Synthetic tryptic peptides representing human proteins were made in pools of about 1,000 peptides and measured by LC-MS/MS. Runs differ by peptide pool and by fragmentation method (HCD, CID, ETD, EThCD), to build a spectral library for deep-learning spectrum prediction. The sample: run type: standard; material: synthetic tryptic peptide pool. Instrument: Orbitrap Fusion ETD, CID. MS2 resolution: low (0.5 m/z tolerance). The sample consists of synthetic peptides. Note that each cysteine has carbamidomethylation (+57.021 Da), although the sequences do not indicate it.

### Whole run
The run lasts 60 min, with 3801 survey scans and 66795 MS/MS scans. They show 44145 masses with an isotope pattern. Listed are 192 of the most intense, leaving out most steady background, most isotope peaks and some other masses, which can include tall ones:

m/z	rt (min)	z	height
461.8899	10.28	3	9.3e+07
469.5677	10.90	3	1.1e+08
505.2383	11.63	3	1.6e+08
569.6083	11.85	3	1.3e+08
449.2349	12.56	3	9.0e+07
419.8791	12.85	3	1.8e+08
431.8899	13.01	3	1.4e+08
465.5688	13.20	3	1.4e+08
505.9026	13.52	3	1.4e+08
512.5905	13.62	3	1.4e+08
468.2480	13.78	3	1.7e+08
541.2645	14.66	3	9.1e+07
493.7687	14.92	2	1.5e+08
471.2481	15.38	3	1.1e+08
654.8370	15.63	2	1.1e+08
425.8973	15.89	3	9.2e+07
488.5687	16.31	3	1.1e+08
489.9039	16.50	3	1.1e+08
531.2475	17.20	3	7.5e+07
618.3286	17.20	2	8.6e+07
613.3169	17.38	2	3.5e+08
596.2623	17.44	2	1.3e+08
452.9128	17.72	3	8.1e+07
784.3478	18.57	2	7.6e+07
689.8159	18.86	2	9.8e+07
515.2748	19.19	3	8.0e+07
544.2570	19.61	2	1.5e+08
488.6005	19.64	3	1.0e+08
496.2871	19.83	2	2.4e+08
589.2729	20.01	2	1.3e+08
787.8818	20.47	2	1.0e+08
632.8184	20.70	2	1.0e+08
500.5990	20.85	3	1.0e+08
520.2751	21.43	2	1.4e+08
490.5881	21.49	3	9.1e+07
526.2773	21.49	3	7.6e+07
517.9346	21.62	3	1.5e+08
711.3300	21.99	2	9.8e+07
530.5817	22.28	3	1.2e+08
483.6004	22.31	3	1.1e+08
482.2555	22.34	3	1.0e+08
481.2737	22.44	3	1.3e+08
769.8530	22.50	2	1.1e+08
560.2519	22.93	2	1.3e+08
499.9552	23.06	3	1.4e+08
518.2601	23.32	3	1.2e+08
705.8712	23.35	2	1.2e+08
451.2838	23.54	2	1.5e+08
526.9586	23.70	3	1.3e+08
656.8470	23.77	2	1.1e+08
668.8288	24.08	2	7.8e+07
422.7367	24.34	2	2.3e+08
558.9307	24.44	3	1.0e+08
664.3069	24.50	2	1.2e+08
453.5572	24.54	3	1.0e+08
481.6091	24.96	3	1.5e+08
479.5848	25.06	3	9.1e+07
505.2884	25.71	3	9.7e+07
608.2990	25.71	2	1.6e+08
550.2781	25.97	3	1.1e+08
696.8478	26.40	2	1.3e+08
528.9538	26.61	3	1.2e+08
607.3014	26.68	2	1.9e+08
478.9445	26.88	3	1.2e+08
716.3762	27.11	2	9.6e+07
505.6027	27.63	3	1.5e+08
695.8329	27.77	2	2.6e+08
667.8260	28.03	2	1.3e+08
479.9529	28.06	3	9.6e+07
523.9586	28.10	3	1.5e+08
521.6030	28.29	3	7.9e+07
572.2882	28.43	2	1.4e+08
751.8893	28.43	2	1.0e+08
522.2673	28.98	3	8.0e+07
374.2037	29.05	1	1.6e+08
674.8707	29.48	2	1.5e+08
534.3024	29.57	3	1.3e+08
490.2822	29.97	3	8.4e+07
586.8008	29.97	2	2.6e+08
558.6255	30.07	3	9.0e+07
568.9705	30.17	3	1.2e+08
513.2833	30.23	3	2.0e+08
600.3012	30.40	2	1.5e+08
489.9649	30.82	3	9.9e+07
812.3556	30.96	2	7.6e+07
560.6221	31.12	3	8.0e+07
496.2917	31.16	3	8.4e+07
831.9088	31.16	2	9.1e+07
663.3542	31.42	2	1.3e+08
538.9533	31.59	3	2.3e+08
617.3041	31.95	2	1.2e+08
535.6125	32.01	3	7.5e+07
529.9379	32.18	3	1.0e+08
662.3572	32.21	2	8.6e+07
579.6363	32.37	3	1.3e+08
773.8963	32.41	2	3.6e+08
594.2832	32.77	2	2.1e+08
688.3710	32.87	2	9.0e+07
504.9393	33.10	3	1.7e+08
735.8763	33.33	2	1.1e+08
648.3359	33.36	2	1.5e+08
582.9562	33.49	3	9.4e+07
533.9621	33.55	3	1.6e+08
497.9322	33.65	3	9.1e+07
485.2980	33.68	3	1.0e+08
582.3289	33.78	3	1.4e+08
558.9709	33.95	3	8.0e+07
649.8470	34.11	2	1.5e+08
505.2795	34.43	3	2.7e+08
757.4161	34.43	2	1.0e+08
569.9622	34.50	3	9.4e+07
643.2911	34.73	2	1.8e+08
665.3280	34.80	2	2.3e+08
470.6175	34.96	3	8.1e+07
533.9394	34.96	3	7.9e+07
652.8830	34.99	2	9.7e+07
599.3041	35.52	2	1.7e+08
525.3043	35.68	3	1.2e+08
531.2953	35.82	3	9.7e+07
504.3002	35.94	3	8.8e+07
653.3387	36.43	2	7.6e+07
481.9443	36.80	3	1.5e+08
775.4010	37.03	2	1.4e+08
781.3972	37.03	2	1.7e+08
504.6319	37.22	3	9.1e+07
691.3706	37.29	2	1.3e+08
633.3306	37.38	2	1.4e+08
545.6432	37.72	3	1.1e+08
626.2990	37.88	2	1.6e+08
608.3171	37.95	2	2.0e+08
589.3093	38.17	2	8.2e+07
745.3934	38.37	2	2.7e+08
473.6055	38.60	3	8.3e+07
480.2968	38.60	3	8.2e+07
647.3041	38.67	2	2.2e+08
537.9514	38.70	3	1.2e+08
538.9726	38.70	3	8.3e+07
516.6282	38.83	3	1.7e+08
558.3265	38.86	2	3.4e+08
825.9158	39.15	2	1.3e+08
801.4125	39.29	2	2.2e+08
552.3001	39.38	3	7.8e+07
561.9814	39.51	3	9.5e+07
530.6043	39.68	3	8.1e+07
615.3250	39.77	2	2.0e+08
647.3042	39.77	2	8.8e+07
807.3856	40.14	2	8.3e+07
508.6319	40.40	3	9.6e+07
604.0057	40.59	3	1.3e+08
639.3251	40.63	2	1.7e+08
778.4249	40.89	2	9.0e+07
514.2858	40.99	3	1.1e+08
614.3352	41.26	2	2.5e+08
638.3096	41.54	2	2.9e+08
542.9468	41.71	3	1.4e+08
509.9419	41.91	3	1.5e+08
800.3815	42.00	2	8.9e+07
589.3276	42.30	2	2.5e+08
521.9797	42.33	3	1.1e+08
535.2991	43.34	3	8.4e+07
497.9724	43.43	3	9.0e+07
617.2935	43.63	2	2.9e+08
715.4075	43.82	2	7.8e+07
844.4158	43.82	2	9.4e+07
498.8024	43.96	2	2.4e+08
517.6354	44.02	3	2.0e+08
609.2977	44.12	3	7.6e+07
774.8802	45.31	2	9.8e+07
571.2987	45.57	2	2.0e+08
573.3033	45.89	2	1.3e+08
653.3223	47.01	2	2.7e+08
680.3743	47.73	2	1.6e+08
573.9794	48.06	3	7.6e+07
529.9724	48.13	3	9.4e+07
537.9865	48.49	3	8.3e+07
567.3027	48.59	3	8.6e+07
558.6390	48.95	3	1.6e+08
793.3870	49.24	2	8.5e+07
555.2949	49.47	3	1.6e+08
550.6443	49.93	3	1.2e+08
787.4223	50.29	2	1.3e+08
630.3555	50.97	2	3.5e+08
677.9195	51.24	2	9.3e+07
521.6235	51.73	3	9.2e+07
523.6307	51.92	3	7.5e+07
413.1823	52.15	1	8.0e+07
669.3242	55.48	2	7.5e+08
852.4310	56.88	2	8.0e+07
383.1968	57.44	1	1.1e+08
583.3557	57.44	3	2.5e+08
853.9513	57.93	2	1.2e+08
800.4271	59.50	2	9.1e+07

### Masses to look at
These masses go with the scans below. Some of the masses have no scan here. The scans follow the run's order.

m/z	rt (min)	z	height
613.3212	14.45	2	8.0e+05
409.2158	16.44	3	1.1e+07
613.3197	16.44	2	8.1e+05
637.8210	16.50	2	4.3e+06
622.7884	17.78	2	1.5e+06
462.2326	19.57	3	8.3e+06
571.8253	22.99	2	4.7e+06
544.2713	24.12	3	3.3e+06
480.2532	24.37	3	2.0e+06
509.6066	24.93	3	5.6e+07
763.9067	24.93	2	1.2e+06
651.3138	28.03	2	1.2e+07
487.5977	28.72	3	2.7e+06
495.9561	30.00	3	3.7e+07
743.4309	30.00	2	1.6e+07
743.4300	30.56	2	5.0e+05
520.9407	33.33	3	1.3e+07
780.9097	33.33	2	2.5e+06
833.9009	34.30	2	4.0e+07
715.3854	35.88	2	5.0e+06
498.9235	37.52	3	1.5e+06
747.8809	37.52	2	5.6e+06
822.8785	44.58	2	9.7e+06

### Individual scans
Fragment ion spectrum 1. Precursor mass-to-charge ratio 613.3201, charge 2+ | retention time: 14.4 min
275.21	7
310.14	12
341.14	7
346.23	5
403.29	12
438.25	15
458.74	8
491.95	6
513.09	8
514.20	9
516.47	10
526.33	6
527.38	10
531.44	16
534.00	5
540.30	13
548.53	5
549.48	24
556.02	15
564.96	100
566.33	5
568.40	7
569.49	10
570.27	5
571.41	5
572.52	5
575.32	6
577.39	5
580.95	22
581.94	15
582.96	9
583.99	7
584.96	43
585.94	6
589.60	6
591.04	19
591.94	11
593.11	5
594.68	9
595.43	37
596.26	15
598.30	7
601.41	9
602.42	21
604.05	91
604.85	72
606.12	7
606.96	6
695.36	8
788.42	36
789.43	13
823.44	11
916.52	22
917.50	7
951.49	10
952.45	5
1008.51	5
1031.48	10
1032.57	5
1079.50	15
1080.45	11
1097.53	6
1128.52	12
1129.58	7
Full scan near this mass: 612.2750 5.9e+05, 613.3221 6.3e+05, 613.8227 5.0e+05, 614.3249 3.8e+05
Potential peptides:
- PPDKWAQGAGAK | 99%
Interpreted peaks: y3 275.21, y4 346.23, y5 403.29, y7 602.42, y8 788.42, y9 916.52, y9 2+ 458.74, y10 1031.48, y10 2+ 516.47, y11 1128.52, y11 2+ 564.96, b3 310.14, b4 438.25, b6 695.36, b7 823.44, b9 951.49, b10 1008.51, b11 1079.50, b11 2+ 540.30, y6 or b11-H2O 2+ 531.44, prec-H2O 2+ 604.05, y8 isotope 789.43, y9 isotope 917.50, b9 isotope 952.45, y10 isotope 1032.57, b11 isotope 1080.45, y11 isotope 1129.58

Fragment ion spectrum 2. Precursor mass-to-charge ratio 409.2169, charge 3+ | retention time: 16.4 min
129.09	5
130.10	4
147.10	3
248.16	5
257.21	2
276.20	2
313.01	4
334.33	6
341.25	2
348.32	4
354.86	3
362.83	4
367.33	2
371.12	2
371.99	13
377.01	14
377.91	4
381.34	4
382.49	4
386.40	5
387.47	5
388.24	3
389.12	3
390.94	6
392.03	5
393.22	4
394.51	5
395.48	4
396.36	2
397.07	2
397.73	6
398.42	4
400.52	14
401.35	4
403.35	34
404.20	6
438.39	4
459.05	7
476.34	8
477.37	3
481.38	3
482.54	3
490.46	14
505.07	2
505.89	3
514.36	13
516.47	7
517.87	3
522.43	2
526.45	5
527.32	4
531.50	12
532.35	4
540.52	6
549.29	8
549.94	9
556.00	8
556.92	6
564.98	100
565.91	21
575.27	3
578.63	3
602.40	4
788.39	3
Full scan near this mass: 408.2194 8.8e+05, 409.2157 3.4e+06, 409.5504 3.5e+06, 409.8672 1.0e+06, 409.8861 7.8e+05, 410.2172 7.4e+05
The same neutral mass as scan 1, at another charge, but 2 min later. The peaks in common include scan 1's y7, y8 and y11 2+.
Potential peptides:
- PPDKWAQGAGAK | 99%
Interpreted peaks: y1 147.10, y7 602.40, y8 788.39, y11 2+ 564.98, y11 3+ 377.01, y6-NH3 514.36, y11-H2O 2+ 556.00, b11-H2O 2+ or y6 531.50

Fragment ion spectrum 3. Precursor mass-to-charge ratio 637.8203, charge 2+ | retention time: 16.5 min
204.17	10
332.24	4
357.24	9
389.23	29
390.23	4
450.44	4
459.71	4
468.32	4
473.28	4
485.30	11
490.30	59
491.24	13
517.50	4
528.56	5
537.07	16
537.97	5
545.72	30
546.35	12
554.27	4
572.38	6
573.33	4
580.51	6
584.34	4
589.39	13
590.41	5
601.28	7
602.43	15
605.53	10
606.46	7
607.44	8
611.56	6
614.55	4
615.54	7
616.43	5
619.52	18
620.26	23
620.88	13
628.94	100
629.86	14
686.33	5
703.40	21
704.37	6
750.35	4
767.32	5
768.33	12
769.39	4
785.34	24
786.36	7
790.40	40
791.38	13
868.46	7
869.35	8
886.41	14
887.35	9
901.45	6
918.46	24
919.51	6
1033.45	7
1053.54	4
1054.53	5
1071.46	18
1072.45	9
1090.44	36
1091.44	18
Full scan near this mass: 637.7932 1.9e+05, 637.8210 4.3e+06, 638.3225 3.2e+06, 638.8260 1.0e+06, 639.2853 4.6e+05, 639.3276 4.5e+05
Potential peptides:
- ALGDQSNVTGQGK | 99%
Interpreted peaks: y2 204.17, y3 332.24, y4 389.23, y5 490.30, y6 589.39, y7 703.40, y8 790.40, y9 918.46, y9 2+ 459.71, y10 1033.45, y11 1090.44, y11 2+ 545.72, y12 2+ 602.43, b4 357.24, b5 485.30, b8 785.34, b9 886.41, b11 1071.46, y5-NH3 473.28, y9-NH3 901.45, b5-NH3 468.32, b6-H2O 554.27, b8-H2O 767.32, b8-NH3 768.33, b9-H2O 868.46, b9-NH3 869.35, b11-H2O 1053.54, b11-NH3 1054.53, prec-H2O 2+ 628.94, y4 isotope 390.23, y5 isotope 491.24, y6 isotope 590.41, y7 isotope 704.37, b8-NH3 isotope 769.39, b8 isotope 786.36, y8 isotope 791.38, b9 isotope 887.35, y9 isotope 919.51, b11 isotope 1072.45, y11 isotope 1091.44

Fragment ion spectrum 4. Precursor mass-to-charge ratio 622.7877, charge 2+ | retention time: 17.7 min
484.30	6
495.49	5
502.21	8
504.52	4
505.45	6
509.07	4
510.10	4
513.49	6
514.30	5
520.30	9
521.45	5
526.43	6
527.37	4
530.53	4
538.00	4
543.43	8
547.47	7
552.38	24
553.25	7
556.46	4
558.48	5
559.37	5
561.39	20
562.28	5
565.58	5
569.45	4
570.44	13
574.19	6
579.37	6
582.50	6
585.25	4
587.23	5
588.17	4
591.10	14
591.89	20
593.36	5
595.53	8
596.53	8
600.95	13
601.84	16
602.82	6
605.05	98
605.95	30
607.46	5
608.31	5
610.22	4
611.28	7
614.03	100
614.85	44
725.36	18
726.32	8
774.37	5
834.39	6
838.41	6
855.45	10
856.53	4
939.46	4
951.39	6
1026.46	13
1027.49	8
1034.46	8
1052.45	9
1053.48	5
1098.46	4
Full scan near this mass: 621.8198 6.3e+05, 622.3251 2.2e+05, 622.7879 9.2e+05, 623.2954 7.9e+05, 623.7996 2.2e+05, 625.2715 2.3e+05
Potential peptides:
- SMSTLDKTSTSS | 99%
Interpreted peaks: y6 610.22, y7 725.36, y8 838.41, y9 939.46, y10 1026.46, b5 520.30, b9 951.39, b10 1052.45, b5-H2O 502.21, b10-H2O 1034.46, b11 2+ or y11-H2O 2+ 570.44, prec-H2O 2+ 614.03, y7 isotope 726.32, y10 isotope 1027.49, b10 isotope 1053.48

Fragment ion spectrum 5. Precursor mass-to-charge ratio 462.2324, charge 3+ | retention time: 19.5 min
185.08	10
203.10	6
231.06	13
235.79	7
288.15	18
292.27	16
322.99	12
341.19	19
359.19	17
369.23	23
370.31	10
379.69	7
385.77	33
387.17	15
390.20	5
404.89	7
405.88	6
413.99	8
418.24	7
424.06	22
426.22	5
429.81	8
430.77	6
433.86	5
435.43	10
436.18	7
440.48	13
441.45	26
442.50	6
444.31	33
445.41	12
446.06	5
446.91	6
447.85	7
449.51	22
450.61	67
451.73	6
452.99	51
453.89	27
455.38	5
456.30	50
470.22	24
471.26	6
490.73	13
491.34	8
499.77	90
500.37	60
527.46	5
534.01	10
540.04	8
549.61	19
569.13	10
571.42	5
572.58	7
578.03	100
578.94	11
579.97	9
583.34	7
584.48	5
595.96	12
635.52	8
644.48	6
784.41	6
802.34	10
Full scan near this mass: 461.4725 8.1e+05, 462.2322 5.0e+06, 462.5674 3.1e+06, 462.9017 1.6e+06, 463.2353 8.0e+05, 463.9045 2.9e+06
Potential peptides:
- DDGVTAKDLTGHR | 99%
Interpreted peaks: y3 369.23, y4 470.22, y5 583.34, y5 2+ 292.27, y7 2+ 413.99, y9 2+ 499.77, y10 2+ 549.61, y11 2+ 578.03, y11 3+ 385.77, y12 2+ 635.52, y12 3+ 424.06, b2 231.06, b3 288.15, b4 387.17, b8 802.34, b8-H2O 784.41, a2 203.10, a4 359.19, y8 2+ or b9-H2O 2+ 449.51, prec-H2O 3+ 456.30, y4 isotope 471.26

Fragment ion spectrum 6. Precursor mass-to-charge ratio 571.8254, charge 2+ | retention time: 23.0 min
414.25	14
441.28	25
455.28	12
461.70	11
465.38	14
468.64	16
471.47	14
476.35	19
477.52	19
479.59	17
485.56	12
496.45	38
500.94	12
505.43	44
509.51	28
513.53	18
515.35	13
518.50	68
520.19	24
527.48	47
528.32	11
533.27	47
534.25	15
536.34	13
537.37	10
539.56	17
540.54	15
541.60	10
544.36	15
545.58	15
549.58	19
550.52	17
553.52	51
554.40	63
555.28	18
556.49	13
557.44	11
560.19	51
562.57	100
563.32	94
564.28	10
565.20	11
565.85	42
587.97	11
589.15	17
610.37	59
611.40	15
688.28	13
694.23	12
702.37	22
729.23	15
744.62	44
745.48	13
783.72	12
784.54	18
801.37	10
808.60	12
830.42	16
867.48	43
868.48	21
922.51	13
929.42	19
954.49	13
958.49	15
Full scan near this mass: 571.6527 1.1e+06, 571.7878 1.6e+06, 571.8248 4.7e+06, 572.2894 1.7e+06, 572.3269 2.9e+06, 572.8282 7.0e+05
Potential peptides:
- LAKQPETVSVA | 99%
Interpreted peaks: y5 476.35, y7 702.37, y8 830.42, y9 958.49, b4 441.28, b8 867.48, b9 954.49, b10 2+ 527.48, prec-H2O 2+ 562.57, b8 isotope 868.48

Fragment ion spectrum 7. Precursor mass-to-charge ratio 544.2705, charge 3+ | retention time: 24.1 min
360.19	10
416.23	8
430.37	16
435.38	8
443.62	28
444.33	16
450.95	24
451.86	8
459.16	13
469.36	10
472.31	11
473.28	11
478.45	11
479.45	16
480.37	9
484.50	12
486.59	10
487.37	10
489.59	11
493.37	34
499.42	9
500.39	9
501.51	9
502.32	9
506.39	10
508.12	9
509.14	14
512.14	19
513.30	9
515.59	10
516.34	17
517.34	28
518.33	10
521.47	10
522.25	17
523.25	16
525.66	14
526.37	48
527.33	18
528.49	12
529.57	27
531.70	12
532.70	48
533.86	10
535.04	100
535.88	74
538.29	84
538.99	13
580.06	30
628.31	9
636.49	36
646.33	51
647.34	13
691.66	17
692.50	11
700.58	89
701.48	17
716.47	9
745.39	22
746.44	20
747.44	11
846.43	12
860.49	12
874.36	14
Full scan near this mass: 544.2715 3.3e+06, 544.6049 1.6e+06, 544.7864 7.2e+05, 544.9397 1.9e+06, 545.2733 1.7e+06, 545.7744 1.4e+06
Potential peptides:
- CAQLRQEVEENVR | 99%
Interpreted peaks: y4 517.34, y5 646.33, y6 745.39, y7 874.36, y9 2+ 580.06, y10 2+ 636.49, y11 2+ 700.58, b3 360.19, b8 2+ 493.37, prec-H2O 3+ 538.29, y4 isotope 518.33, y5 isotope 647.34

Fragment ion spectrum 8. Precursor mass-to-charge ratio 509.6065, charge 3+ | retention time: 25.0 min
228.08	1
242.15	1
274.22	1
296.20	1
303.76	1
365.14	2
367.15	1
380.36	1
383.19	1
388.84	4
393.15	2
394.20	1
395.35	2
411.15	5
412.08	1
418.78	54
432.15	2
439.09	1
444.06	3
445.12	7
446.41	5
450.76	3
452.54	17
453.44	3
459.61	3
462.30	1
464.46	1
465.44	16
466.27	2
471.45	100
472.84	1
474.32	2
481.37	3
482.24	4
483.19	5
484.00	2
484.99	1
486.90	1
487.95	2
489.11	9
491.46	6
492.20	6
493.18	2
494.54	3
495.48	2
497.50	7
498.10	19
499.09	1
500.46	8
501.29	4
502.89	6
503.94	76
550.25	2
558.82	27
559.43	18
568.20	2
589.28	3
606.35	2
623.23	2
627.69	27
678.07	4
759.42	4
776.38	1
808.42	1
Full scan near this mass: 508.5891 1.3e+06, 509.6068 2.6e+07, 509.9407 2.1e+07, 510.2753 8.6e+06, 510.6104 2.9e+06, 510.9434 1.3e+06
Potential peptides:
- DGTHVLQGLSSRTR | 99%
Interpreted peaks: y3 432.15, y7 2+ 388.84, y10 2+ 558.82, y11 2+ 627.69, y11 3+ 418.78, y12 2+ 678.07, y13 3+ 471.45, b4 411.15, y5-NH3 589.28, y13-H2O 3+ 465.44, b4-H2O 393.15, b5-H2O 492.20, prec-H2O 3+ 503.94, b4 isotope 412.08, b5-H2O isotope 493.18

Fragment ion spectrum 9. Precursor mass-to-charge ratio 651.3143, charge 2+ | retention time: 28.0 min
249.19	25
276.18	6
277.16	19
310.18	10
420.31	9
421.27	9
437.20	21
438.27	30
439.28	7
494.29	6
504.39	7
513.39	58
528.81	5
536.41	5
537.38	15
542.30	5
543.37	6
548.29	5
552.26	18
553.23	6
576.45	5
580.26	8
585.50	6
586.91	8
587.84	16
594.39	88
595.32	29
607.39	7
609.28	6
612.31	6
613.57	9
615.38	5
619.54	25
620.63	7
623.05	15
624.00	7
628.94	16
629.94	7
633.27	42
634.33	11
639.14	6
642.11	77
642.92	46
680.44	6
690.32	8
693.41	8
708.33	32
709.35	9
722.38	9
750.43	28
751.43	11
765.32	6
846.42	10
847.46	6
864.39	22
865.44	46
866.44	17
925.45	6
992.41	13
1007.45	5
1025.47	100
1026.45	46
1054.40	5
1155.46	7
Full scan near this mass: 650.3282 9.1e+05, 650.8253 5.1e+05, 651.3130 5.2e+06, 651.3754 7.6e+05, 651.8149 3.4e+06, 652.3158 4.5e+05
Potential peptides:
- LYCDGVGVQYK | 99%
Interpreted peaks: y2 310.18, y3 438.27, y4 537.38, y5 594.39, y6 693.41, y7 750.43, y8 865.44, y9 1025.47, y9 2+ 513.39, b2 277.16, b3 437.20, b4 552.26, b5 609.28, b6 708.33, b7 765.32, b8 864.39, b9 992.41, b10 1155.46, y3-H2O 420.31, y3-NH3 421.27, y9-H2O 1007.45, b6-H2O 690.32, b8-H2O 846.42, a2 249.19, prec-H2O 2+ 642.11, y3 isotope 439.28, b4 isotope 553.23, y5 isotope 595.32, b6 isotope 709.35, y7 isotope 751.43, y8 isotope 866.44, y9 isotope 1026.45

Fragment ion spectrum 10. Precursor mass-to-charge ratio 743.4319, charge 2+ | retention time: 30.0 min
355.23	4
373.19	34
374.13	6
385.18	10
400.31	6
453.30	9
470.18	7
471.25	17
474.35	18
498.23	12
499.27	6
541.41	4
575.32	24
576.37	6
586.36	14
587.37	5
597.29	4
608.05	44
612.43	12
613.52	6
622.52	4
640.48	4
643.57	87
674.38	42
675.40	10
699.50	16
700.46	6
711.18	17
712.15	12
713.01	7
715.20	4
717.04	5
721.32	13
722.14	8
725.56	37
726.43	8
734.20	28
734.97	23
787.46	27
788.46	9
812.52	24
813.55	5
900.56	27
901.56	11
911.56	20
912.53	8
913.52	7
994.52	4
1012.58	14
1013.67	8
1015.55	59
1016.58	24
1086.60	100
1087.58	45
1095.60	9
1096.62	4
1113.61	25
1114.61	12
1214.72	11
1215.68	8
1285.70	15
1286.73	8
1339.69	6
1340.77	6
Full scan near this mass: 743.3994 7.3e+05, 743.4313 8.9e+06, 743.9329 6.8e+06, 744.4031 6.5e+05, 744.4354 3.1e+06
Potential peptides:
- SIAKADLIVTTPEK | 99%
Interpreted peaks: y3 373.19, y4 474.35, y5 575.32, y6 674.38, y7 787.46, y8 900.56, y9 1015.55, y10 1086.60, y11 1214.72, y11 2+ 608.05, y12 1285.70, y12 2+ 643.57, b4 400.31, b5 471.25, b6 586.36, b7 699.50, b8 812.52, b9 911.56, b10 1012.58, b11 1113.61, b13 1339.69, y3-H2O 355.23, y7-H2O 2+ 385.18, b5-H2O 453.30, b10-H2O 994.52, b11-H2O 1095.60, y3 isotope 374.13, y5 isotope 576.37, b6 isotope 587.37, y6 isotope 675.40, b7 isotope 700.46, y7 isotope 788.46, b8 isotope 813.55, y8 isotope 901.56, b9 isotope 912.53, b10 isotope 1013.67, y9 isotope 1016.58, y10 isotope 1087.58, b11 isotope 1114.61, y11 isotope 1215.68, y12 isotope 1286.73, b13 isotope 1340.77

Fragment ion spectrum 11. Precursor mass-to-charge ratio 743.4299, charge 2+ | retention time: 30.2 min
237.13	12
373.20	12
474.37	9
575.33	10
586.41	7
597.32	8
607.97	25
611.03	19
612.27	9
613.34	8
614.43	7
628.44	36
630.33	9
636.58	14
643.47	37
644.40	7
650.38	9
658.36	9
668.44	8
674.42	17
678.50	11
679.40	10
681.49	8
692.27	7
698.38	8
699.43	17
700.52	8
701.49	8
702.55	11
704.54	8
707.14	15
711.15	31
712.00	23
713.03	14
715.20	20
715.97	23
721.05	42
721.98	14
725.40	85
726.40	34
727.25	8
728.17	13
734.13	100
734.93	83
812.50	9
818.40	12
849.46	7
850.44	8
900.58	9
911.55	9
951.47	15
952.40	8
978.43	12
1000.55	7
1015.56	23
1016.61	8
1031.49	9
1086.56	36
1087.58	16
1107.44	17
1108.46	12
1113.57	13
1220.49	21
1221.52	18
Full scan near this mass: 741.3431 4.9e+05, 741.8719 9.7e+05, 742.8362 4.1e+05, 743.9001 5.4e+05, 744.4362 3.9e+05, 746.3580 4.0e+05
The same precursor as scan 10 and at about the same time. Shared peaks include that scan's y4, y5, y6, y8, y9, y10, y11 2+ and y12 2+.
Potential peptides:
- SIAKADLIVTTPEK | 99%
Interpreted peaks: y3 373.20, y4 474.37, y5 575.33, y6 674.42, y8 900.58, y9 1015.56, y10 1086.56, y11 2+ 607.97, y12 2+ 643.47, b6 586.41, b7 699.43, b8 812.50, b9 911.55, b11 1113.57, b7-H2O 681.49, prec-H2O 2+ 734.13, b7 isotope 700.52, y9 isotope 1016.61, y10 isotope 1087.58

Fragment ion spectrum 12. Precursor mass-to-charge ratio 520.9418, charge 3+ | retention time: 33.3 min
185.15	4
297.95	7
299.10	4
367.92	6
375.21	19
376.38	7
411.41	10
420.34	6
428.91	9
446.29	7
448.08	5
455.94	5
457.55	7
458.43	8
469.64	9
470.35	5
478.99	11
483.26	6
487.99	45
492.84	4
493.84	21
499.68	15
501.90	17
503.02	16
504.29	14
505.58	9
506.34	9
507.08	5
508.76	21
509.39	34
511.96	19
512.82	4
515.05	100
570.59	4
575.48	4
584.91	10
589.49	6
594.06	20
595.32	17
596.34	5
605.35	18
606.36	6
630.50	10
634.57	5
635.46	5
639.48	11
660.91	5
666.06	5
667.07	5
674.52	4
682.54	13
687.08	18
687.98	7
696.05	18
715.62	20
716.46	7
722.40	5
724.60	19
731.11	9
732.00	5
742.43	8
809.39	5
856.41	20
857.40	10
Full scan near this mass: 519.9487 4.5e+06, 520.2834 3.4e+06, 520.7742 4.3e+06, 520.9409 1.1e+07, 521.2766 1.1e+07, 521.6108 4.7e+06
Potential peptides:
- LGIKYFSM[+15.9949]TEVTR | 99%
Interpreted peaks: y3 375.21, y4 504.29, y5 605.35, y7 2+ 420.34, y8 2+ 493.84, y10 2+ 639.48, y11 2+ 696.05, y12 2+ 724.60, b6 722.40, b7 809.39, b8 2+ 478.99, b10 2+ 594.06, y10-H2O 2+ 630.50, b10-H2O 2+ 584.91, prec-H2O 3+ 515.05, y5 isotope 606.36

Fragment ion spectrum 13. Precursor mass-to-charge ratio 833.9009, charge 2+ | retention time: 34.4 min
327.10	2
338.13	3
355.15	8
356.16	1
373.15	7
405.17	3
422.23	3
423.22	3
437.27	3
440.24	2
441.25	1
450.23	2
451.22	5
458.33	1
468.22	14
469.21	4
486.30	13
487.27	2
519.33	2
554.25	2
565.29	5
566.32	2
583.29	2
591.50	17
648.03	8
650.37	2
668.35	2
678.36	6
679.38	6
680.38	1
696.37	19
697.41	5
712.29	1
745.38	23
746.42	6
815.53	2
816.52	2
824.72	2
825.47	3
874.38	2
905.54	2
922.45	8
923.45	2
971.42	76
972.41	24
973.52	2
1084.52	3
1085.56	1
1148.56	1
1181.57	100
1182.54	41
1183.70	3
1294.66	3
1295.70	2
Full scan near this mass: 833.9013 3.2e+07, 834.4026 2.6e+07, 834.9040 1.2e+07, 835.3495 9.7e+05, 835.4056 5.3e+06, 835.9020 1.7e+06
Potential peptides:
- ENELPLPEPEEQSR | 99%
Interpreted peaks: y4 519.33, y6 745.38, y8 971.42, y9 1084.52, y10 1181.57, y10 2+ 591.50, y11 1294.66, y11 2+ 648.03, b4 486.30, b5 583.29, b6 696.37, b8 922.45, b10 1148.56, b3-H2O 355.15, b4-H2O 468.22, b5-H2O 565.29, b6-H2O 678.36, b8-NH3 905.54, b4 isotope 487.27, b6 isotope 697.41, y6 isotope 746.42, b8 isotope 923.45, y8 isotope 972.41, y9 isotope 1085.56, y10 isotope 1182.54, y11 isotope 1295.70

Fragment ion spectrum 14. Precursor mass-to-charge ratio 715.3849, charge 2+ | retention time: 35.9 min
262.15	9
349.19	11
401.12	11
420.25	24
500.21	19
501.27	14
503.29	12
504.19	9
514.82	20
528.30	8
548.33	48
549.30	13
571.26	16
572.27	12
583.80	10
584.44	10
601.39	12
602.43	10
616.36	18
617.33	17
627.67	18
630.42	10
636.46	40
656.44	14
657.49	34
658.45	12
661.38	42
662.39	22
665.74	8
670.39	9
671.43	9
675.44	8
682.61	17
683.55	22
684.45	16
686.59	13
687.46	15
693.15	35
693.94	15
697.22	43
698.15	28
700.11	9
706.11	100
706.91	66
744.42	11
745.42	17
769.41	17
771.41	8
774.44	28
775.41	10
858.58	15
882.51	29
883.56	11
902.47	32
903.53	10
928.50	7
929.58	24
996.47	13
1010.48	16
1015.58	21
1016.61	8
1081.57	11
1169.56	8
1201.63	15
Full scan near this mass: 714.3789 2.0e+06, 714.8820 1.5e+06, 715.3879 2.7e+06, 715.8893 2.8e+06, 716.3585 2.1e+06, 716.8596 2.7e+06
Potential peptides:
- VEGELQLIQASSR | 99%
Interpreted peaks: y2 262.15, y3 349.19, y4 420.25, y5 548.33, y6 661.38, y7 774.44, y8 902.47, y9 1015.58, y11 1201.63, y11 2+ 601.39, b5 528.30, b6 656.44, b7 769.41, b8 882.51, b9 1010.48, b10 1081.57, a5 500.21, prec-H2O 2+ 706.11, y5 isotope 549.30, y6 isotope 662.39, y7 isotope 775.41, b8 isotope 883.56, y8 isotope 903.53, y9 isotope 1016.61

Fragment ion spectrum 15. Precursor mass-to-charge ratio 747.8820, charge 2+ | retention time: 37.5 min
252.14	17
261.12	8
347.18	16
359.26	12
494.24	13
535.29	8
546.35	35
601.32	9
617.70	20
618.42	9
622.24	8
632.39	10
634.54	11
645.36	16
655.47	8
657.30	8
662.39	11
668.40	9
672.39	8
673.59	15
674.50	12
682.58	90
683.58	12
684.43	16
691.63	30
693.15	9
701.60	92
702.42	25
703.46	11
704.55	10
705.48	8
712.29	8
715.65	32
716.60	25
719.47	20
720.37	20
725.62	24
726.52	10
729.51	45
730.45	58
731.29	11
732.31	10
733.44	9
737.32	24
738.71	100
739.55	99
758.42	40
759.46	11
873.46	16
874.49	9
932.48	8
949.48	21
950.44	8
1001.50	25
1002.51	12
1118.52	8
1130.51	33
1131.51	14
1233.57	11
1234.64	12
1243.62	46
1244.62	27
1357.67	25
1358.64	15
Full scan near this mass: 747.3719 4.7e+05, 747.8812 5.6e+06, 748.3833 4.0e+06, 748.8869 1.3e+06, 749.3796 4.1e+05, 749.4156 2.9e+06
Potential peptides:
- HNLEQDLVREEL | 99%
Interpreted peaks: y2 261.12, y4 546.35, y5 645.36, y6 758.42, y7 873.46, y8 1001.50, y9 1130.51, y10 1243.62, y11 1357.67, b2 252.14, b4 494.24, b5 622.24, b6 737.32, b8 949.48, b10 1234.64, b11 2+ 682.58, b3-H2O 347.18, b8-NH3 932.48, prec-H2O 2+ 738.71, y6 isotope 759.46, y7 isotope 874.49, b8 isotope 950.44, y8 isotope 1002.51, y9 isotope 1131.51, y10 isotope 1244.62, y11 isotope 1358.64

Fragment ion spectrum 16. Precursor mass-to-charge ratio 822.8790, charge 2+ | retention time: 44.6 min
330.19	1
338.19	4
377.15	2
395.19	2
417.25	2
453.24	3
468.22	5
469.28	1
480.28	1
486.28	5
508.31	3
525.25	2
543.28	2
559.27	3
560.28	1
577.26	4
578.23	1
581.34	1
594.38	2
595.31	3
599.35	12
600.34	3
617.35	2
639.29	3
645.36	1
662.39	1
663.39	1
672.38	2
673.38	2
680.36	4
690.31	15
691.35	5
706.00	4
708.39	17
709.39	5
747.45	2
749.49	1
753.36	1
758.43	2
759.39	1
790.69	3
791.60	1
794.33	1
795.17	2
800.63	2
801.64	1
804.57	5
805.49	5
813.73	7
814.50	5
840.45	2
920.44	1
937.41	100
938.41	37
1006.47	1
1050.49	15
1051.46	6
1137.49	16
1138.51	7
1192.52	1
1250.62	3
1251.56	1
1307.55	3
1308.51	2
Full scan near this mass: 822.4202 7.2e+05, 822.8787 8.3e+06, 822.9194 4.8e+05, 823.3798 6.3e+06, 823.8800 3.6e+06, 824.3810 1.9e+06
Potential peptides:
- FSCLSLPSNWDYR | 99%
Interpreted peaks: y2 338.19, y3 453.24, y4 639.29, y5 753.36, y6 840.45, y7 937.41, y8 1050.49, y9 1137.49, y10 1250.62, y11 2+ 706.00, b4 508.31, b5 595.31, b6 708.39, b7 805.49, b9 1006.47, b10 1192.52, b11 1307.55, b5-H2O 577.26, b6-H2O 690.31, a6 680.36, b5-H2O isotope 578.23, b6 isotope 709.39, y7 isotope 938.41, y8 isotope 1051.46, y9 isotope 1138.51, y10 isotope 1251.56, b11 isotope 1308.51

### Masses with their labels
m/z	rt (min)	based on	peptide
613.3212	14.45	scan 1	PPDKWAQGAGAK
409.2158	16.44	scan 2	PPDKWAQGAGAK
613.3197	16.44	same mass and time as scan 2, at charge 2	PPDKWAQGAGAK
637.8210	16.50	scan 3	ALGDQSNVTGQGK
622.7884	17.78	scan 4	SMSTLDKTSTSS
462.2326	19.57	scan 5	DDGVTAKDLTGHR
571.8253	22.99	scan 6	LAKQPETVSVA
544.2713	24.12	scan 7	CAQLRQEVEENVR
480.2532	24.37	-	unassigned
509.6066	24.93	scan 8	DGTHVLQGLSSRTR
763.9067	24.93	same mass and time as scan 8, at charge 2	DGTHVLQGLSSRTR
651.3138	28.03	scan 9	LYCDGVGVQYK
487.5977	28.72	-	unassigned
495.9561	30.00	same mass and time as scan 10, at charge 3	SIAKADLIVTTPEK
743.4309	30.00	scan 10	SIAKADLIVTTPEK
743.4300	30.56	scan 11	SIAKADLIVTTPEK
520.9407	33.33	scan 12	LGIKYFSM[+15.9949]TEVTR
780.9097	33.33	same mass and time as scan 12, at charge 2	LGIKYFSM[+15.9949]TEVTR
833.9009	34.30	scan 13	ENELPLPEPEEQSR
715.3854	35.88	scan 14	VEGELQLIQASSR
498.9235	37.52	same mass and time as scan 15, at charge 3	HNLEQDLVREEL
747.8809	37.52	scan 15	HNLEQDLVREEL
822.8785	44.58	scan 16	FSCLSLPSNWDYR